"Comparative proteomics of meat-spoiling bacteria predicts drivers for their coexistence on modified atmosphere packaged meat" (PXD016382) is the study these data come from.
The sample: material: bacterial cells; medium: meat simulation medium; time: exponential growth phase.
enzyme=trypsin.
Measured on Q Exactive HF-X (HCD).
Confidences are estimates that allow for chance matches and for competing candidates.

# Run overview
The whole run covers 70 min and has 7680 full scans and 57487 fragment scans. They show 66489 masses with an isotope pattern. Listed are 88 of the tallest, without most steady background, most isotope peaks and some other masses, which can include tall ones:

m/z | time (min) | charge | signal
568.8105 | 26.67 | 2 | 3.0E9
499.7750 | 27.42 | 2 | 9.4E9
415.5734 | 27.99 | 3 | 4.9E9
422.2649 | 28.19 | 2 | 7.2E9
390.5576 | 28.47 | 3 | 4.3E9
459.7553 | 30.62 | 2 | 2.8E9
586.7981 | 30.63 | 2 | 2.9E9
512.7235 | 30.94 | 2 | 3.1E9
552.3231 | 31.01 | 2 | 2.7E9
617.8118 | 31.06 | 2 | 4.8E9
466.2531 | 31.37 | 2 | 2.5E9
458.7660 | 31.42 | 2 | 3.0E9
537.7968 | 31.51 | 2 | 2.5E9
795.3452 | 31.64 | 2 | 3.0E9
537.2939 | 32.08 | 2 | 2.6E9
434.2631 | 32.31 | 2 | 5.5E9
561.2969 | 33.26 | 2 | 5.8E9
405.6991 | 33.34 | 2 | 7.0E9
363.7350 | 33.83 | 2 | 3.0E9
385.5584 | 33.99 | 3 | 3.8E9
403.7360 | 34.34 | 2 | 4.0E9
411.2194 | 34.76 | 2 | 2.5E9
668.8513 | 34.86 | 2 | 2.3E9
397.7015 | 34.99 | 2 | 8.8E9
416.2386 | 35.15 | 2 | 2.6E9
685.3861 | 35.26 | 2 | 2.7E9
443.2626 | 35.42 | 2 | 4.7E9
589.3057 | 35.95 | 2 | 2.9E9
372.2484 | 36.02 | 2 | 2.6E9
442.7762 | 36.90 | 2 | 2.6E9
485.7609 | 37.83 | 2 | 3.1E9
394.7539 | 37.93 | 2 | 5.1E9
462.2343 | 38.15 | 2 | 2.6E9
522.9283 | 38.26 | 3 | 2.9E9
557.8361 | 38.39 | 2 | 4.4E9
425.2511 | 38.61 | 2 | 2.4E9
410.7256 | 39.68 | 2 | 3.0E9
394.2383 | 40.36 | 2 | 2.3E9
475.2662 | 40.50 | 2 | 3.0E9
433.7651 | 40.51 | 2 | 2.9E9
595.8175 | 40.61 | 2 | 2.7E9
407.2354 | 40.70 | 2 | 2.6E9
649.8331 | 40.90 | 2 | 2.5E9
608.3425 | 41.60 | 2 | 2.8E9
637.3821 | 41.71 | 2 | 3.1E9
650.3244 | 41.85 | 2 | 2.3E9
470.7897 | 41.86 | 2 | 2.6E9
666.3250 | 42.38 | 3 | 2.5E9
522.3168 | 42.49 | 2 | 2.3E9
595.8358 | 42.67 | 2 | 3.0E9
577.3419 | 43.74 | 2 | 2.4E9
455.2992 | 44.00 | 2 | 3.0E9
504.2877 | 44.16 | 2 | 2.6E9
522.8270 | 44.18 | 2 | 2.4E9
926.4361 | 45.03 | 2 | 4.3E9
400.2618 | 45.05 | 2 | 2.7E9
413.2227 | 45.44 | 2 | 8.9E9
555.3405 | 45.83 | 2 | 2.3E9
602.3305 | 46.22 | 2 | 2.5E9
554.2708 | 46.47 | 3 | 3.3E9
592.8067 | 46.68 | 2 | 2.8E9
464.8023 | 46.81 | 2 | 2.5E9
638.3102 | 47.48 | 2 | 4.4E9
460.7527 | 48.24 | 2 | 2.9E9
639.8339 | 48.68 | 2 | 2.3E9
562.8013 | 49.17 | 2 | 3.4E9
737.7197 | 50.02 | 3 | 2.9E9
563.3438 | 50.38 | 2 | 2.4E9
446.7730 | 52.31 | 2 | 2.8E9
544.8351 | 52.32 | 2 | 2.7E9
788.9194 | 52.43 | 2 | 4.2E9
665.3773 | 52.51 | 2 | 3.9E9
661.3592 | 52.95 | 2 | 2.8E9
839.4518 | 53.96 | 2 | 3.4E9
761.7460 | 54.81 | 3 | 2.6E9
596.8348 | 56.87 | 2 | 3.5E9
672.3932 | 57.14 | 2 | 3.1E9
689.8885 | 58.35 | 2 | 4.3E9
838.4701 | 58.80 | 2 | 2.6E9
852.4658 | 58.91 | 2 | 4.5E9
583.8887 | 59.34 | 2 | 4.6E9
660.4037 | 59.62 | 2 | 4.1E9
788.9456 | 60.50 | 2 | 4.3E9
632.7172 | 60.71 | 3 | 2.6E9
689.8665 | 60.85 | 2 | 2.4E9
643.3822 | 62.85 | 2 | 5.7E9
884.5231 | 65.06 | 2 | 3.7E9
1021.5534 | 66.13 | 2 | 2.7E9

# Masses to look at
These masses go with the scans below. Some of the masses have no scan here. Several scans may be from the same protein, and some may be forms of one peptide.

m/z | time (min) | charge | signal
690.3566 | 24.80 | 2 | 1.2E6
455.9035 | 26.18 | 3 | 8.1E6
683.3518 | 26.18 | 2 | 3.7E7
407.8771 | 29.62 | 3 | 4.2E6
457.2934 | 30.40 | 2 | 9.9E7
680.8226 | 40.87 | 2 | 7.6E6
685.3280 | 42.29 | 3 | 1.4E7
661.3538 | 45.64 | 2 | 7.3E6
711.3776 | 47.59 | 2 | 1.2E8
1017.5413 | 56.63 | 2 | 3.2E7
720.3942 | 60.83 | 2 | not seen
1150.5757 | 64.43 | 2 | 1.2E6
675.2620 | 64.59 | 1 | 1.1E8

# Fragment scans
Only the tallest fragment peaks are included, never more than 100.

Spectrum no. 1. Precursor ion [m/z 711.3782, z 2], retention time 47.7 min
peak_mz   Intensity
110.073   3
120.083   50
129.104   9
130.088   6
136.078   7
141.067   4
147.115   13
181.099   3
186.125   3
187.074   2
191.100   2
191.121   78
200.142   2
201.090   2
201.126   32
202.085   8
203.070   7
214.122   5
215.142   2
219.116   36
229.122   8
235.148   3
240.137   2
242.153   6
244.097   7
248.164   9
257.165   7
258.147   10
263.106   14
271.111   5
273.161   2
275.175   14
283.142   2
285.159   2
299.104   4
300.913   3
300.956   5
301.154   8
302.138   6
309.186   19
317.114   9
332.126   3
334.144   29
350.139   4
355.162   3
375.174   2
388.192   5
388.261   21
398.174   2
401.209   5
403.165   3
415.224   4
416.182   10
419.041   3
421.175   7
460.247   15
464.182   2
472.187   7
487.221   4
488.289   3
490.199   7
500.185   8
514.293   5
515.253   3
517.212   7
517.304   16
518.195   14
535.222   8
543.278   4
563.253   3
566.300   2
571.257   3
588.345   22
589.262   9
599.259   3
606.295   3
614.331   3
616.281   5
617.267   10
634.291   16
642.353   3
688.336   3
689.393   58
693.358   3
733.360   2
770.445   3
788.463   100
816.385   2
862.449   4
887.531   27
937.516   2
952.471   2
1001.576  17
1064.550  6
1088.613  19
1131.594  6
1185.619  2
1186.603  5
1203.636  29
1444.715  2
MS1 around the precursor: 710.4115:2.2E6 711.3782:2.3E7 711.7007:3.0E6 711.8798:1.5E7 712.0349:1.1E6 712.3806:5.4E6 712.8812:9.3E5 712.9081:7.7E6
Sequence: AFDSNVVTAELQK [near certain, 99%]
Labelled peaks:
y7 788.463
a2 191.121
y6 689.393
immonium F 120.083
b2 219.116
int VT 201.126
y11 1203.636
b3 334.144
y8 887.531
y5 588.345
y3 388.261
y10 1088.613
y9 1001.576
b6 634.291
y4 517.304
b5-NH3 518.195
int FD 263.106
y2 275.175
y1 147.115
b6-NH3 617.267
int DSNV 416.182
y2-NH3 258.147
int DSN 317.114
y1-H2O 129.104
b5 535.222
int SN 202.085
int SNV 301.154
y2-H2O 257.165
b4 421.175
b5-H2O 517.212
int DS 203.070
y1-NH3 130.088
int TAE 302.138
int LQ 242.153
b6-H2O 616.281
int NV 214.122
y11-NH3 1186.603
int VTAE 401.209
int DSN-H2O 299.104
int TAEL 415.224
int FDS 350.139
b4-H2O 403.165
a6 606.295
int NV-CO 186.125
y7-H2O 770.445
int FDS-H2O 332.126
int FDSN 464.182
y11-H2O 1185.619
b7 733.360
int AE 201.090
int SNV-H2O 283.142

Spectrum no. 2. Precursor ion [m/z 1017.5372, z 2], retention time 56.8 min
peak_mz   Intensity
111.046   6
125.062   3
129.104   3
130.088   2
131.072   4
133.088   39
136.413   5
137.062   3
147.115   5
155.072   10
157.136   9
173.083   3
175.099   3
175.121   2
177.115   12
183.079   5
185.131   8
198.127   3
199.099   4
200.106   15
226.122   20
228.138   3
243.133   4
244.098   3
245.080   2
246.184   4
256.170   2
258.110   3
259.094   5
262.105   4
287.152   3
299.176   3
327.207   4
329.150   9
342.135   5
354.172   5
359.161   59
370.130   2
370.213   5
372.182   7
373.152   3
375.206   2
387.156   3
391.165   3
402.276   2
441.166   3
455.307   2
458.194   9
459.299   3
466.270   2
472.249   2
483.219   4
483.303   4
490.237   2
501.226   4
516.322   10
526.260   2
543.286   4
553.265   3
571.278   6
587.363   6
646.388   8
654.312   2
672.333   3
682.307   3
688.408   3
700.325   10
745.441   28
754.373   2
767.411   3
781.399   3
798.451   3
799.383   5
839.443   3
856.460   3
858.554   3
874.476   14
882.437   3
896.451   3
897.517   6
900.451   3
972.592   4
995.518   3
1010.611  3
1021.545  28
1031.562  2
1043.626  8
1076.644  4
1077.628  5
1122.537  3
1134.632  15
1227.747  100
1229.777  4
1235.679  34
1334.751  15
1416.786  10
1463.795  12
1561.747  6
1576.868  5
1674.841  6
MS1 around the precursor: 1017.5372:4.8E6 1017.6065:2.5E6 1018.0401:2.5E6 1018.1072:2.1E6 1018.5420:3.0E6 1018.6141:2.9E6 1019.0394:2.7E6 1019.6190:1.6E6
Sequence: AQEELEVTLFEGTAGGGVVK [near certain, 99%]
Labelled peaks:
int EGTA 359.161
y13 1235.679
y11 1021.545
y14 1334.751
b2 200.106
y12 1134.632
y10 874.476
y15 1463.795
b6 700.325
y6 516.322
b4 458.194
b3 329.150
int EEL 372.182
b5 571.278
y7 587.363
b2-NH3 183.079
y16 1576.868
y1 147.115
int EEL-H2O 354.172
y2 246.184
int EELE 501.226
a5 543.286
int QEE 387.156
y8 688.408
y5 459.299
b8-H2O 882.437
b9-H2O 995.518
y10-H2O 856.460
b6-H2O 682.307
b4-NH3 441.166
y1-H2O 129.104
b5-H2O 553.265
b8 900.451
a6 672.333
y4 402.276
y1-NH3 130.088
int GVV 256.170

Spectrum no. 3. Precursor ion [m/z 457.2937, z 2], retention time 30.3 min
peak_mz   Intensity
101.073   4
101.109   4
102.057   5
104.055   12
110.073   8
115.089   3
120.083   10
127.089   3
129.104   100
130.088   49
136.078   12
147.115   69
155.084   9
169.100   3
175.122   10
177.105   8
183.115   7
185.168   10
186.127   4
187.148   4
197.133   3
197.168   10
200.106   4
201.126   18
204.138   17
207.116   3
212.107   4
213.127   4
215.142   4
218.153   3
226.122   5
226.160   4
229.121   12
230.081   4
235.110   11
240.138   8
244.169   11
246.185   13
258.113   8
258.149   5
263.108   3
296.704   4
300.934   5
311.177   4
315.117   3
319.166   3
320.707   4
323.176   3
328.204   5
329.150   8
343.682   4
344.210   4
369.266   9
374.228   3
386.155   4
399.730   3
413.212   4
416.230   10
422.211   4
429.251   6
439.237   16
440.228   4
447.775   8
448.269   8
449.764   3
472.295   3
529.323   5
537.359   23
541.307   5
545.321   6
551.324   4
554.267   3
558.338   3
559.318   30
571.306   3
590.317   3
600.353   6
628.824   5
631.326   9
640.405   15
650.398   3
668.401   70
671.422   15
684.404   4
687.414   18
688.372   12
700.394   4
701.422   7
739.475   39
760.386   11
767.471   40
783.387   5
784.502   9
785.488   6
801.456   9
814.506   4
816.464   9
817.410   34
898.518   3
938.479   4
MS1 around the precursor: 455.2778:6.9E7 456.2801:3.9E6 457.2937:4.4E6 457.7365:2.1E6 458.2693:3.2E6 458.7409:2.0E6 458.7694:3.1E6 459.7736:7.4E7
Sequence: VIRPAMVK [near certain, 99%]
Labelled peaks:
y1-H2O 129.104
b6 668.401
y1 147.115
y1-NH3 130.088
b7 767.471
a7 739.475
b5 537.359
a6 640.405
y2 246.185
immonium M 104.055
a2 185.168
b3 369.266
y4 448.269
y6 701.422
y5 545.321
immonium K 101.109
y7 814.506

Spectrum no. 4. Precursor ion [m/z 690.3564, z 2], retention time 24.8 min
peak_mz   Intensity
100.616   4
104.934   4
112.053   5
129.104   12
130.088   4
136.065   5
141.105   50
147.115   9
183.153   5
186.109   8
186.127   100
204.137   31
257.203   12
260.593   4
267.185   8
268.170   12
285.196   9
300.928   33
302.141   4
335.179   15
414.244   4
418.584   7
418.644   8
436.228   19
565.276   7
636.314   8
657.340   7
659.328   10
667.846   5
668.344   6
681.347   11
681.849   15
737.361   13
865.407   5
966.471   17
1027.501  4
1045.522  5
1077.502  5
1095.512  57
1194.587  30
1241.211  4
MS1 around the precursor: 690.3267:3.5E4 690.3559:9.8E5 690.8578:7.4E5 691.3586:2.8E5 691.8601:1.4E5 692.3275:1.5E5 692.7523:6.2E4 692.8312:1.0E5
Sequence: [+57.0215]-KVETQTAETMGK [very likely, 90%]
Labelled peaks:
b1 186.127
y10 1095.512
y2 204.137
y11 1194.587
y4 436.228
y9 966.471
prec-NH3++ 681.849
y3 335.179
y7 737.361
a2 257.203
y1-H2O 129.104
b2-NH3 268.170
prec-H2O++ 681.347
b2 285.196
y1 147.115
y6 636.314
b2-H2O 267.185
y5 565.276
y10-H2O 1077.502
b9 1045.522
int TAE 302.141
b3 414.244
y1-NH3 130.088

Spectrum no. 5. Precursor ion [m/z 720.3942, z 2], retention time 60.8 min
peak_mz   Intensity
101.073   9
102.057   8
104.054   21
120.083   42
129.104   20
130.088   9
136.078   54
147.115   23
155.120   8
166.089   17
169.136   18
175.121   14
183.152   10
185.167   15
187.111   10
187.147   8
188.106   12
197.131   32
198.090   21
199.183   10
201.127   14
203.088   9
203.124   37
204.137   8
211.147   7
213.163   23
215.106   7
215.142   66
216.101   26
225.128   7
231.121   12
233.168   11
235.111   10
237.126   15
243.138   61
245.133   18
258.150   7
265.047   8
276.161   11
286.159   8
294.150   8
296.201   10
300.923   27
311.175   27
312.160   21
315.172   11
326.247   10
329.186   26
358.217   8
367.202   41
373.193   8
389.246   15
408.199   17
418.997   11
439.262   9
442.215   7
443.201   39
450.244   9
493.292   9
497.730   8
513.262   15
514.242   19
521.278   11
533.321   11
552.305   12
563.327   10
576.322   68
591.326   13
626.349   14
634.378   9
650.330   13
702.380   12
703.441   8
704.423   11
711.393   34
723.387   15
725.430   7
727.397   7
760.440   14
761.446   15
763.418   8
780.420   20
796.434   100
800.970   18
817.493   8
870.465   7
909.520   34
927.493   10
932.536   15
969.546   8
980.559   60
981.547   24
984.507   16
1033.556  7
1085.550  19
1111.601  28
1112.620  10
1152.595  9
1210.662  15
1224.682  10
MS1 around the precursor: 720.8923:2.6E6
Sequence: QSLMALPFYLEK [near certain, 99%]
Labelled peaks:
y6 796.434
y8 980.559
immonium Y 136.078
immonium F 120.083
b4-NH3 443.201
y7 909.520
prec-H2O++ 711.393
y9 1111.601
b3-H2O 311.175
b3 329.186
b2 216.101
y1 147.115
immonium M 104.054
b2-H2O 198.090
b3-NH3 312.160
y1-H2O 129.104
b5-NH3 514.242
int PFY 408.199
y3 389.246
int PFYLE 650.330
y4 552.305
a2 188.106
y2 276.161
y10 1224.682
a1 101.073
y1-NH3 130.088
immonium E 102.057
int LPF 358.217
y2-H2O 258.150
b8-H2O 870.465
b4-H2O 442.215

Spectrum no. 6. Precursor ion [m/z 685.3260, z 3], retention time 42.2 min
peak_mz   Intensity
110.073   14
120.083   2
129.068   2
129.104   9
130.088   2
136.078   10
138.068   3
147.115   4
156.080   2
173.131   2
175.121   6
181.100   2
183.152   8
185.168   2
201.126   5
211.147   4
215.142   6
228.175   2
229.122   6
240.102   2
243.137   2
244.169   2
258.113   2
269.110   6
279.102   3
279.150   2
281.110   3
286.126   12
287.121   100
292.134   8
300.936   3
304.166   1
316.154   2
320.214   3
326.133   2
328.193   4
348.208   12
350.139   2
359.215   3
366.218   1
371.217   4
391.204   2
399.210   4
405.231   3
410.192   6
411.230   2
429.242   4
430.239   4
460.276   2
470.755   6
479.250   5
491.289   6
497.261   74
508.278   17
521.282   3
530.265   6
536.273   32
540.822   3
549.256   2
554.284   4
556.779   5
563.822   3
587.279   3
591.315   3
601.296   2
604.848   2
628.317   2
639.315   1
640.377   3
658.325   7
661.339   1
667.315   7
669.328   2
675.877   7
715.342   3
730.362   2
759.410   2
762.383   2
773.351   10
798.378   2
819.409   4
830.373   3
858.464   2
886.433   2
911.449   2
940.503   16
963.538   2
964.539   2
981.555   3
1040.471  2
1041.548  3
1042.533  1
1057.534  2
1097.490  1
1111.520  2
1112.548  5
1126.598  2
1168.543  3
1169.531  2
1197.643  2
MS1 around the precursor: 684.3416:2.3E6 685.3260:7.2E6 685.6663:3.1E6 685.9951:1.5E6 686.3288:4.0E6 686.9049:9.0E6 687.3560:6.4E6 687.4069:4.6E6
Sequence: no reliable match

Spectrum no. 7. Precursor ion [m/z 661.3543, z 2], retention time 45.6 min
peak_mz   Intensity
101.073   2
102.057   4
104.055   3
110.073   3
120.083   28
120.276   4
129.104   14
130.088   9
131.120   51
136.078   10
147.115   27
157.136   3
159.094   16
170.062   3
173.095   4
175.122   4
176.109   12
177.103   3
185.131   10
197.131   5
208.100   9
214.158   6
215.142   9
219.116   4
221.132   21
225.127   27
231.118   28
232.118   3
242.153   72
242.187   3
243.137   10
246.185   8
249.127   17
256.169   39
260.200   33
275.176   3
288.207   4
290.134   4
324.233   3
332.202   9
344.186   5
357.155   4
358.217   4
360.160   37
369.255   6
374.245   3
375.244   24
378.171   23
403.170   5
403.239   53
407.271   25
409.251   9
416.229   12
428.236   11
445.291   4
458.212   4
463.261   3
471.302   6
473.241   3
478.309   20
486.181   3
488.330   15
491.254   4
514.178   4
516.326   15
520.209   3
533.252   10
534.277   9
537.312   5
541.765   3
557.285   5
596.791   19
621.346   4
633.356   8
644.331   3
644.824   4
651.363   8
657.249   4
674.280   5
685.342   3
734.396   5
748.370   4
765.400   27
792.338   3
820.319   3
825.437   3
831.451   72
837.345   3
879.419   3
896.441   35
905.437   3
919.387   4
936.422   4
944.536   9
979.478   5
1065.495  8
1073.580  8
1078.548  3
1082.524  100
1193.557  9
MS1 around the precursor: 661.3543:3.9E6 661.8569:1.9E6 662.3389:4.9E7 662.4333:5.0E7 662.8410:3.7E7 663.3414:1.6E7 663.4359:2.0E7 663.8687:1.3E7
Sequence: FTELPTVC[+57.0215]VQK [near certain, 99%]
Labelled peaks:
y7 831.451
b3-H2O 360.160
immonium F 120.083
b2-H2O 231.118
y1 147.115
b3 378.171
a2 221.132
b2 249.127
y1-H2O 129.104
y7++ 416.229
y4 534.277
y8 944.536
y1-NH3 130.088
y9 1073.580
int PTVC[+57.0215]V 557.285
int TEL 344.186
y6 734.396
int PTVC[+57.0215] 458.212
b4 491.254
immonium E 102.057
int PTVC[+57.0215]VQ 685.342
a4 463.261
b4-H2O 473.241
y3 374.245
y2 275.176
immonium Q 101.073

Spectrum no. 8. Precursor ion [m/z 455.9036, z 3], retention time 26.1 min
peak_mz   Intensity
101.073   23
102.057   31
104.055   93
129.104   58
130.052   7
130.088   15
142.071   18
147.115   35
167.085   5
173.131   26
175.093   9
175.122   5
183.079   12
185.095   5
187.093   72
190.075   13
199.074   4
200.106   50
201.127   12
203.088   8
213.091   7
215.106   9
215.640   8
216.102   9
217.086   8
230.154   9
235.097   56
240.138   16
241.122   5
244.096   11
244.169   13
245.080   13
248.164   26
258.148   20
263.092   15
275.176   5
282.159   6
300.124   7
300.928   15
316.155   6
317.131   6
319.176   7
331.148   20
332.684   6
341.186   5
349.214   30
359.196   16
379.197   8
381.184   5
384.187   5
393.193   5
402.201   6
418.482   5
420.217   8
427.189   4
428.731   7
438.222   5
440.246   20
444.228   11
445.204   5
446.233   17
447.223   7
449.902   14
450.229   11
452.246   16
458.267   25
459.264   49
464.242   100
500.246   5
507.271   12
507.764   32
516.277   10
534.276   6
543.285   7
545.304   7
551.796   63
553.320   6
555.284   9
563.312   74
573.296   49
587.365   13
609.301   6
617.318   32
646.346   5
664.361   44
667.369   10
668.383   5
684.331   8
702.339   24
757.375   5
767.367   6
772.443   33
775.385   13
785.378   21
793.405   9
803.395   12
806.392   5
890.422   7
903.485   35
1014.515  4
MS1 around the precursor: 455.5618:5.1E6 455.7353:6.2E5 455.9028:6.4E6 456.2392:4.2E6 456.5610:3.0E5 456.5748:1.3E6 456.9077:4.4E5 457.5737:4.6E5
Sequence: KETVDETVDTTK [near certain, 99%]
Labelled peaks:
y4 464.242
y5 563.312
y1-H2O 129.104
b5 573.296
y6 664.361
y1 147.115
immonium E 102.057
y3 349.214
y2 248.164
b4 458.267
b6 702.339
b7-H2O 785.378
b2 258.148
y4-H2O 446.233
b3 359.196
b2-H2O 240.138
y1-NH3 130.088
prec-H2O+++ 449.902
b7 803.395
prec-NH3+++ 450.229
b5-H2O 555.284
y7 793.405
a2 230.154
b6-H2O 684.331
y8-H2O 890.422
y5-H2O 545.304
b7++ 402.201
int TVD 316.155
y6++ 332.684
y5++ 282.159
b7-H2O++ 393.193
b3-H2O 341.186
b2-NH3 241.122
y6-H2O 646.346
b9-H2O++ 500.246

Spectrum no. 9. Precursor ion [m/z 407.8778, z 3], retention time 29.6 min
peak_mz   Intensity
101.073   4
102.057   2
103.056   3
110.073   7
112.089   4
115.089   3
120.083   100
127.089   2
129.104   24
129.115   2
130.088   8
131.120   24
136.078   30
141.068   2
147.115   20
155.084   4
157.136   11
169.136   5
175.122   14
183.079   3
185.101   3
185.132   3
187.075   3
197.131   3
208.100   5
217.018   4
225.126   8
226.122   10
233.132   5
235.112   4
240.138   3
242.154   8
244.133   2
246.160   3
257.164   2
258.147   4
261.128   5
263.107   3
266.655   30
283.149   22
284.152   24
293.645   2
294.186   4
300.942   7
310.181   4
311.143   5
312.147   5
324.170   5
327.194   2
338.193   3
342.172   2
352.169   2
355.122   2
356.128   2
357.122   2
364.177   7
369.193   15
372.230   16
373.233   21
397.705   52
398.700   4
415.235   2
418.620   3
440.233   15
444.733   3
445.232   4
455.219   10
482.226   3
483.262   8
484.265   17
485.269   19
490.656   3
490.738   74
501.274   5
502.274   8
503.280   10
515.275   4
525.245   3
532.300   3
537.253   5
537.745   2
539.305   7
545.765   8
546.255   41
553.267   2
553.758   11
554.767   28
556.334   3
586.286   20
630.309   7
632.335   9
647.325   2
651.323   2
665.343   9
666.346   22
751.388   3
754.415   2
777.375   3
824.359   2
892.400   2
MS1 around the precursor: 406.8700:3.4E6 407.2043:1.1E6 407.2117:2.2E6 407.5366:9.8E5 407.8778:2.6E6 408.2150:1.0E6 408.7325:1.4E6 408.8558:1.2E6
Sequence: LQADFDNSRR [near certain, 99%]
Labelled peaks:
immonium F 120.083
y8++ 490.738
y6++ 397.705
y9-NH3++ 546.255
y4++ 266.655
y9++ 554.767
y1 175.122
y7++ 455.219
b2 242.154
y9-H2O++ 545.765
b2-NH3 225.126
y5-NH3 630.309
y5++ 324.170
y4-NH3 515.275
immonium Q 101.073
int DF-CO 235.112
immonium R-NH3 112.089
y8-NH3++ 482.226
int AD 187.075
y4 532.300
int DF 263.107
y6-NH3 777.375
immonium R 129.115
y7-NH3 892.400

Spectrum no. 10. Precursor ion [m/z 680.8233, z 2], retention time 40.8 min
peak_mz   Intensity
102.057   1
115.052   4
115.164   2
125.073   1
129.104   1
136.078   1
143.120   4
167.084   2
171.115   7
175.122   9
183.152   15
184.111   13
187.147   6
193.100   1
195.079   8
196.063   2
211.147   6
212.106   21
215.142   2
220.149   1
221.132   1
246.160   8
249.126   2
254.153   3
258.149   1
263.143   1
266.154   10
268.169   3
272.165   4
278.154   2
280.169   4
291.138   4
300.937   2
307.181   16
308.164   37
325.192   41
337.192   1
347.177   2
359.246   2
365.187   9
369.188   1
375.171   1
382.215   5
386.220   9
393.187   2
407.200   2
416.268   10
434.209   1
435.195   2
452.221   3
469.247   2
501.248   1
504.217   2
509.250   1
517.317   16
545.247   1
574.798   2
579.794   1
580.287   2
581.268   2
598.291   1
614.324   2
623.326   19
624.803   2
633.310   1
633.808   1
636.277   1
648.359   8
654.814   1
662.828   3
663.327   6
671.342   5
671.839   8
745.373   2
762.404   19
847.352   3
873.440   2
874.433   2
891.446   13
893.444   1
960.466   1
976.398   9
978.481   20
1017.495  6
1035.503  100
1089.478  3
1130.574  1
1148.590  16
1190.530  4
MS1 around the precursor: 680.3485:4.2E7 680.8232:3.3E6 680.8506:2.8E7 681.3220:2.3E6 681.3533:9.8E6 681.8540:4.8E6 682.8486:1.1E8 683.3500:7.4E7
Sequence: no peptide assigned

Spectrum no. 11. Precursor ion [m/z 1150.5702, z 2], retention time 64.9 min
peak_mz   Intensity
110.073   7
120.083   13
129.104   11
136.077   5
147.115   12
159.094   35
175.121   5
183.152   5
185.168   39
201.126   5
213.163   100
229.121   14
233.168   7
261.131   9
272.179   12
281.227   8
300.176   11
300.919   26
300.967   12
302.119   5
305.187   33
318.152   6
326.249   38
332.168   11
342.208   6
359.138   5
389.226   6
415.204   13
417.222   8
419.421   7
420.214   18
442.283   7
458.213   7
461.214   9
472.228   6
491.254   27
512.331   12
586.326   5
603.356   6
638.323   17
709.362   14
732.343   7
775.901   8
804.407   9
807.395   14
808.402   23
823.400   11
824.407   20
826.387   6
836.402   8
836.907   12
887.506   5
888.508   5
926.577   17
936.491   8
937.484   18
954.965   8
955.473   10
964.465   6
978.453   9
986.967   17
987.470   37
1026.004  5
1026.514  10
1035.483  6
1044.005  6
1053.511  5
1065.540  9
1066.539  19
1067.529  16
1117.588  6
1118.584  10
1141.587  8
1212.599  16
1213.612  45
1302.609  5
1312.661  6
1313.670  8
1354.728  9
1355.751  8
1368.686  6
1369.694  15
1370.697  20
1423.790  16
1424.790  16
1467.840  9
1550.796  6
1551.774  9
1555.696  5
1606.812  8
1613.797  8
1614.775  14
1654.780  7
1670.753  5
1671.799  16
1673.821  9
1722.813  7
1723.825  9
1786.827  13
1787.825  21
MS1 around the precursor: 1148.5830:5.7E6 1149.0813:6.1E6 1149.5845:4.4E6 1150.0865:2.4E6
Sequence: unidentified

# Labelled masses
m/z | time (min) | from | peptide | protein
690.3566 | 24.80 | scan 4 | [+57.0215]-KVETQTAETMGK | yaaK
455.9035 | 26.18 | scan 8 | KETVDETVDTTK | grpE
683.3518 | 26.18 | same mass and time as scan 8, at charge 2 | KETVDETVDTTK | grpE
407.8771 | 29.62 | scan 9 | LQADFDNSRR | grpE
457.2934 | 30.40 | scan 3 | VIRPAMVK | grpE
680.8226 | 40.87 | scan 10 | unlabelled | -
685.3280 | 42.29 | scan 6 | unlabelled | -
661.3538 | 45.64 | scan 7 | FTELPTVC[+57.0215]VQK | N-acetyltransferase (A0A291BWH0)
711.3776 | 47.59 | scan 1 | AFDSNVVTAELQK | grpE
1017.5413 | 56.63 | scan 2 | AQEELEVTLFEGTAGGGVVK | yaaK
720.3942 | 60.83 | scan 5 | QSLMALPFYLEK | N-acetyltransferase (A0A291BWH0)
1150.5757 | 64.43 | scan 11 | unlabelled | -
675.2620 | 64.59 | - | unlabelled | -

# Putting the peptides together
- Scans 1, 3, 8 and 9: 4 peptides of Protein GrpE (grpE, A0A1D2LDY7). These scans cover residues 7-18, 61-70, 159-171 and 179-186 of its 189 residues.
- Scans 2 and 4: 2 peptides of Nucleoid-associated protein BTBSAS_60042 (yaaK, A0A1D2KFA5). These scans cover residues 24-43 and 84-95 of its 106 residues.
- Scans 5 and 7: 2 peptides of N-acetyltransferase (CNY62_03565, A0A291BWH0). These scans cover residues 27-37 and 96-107 of its 164 residues.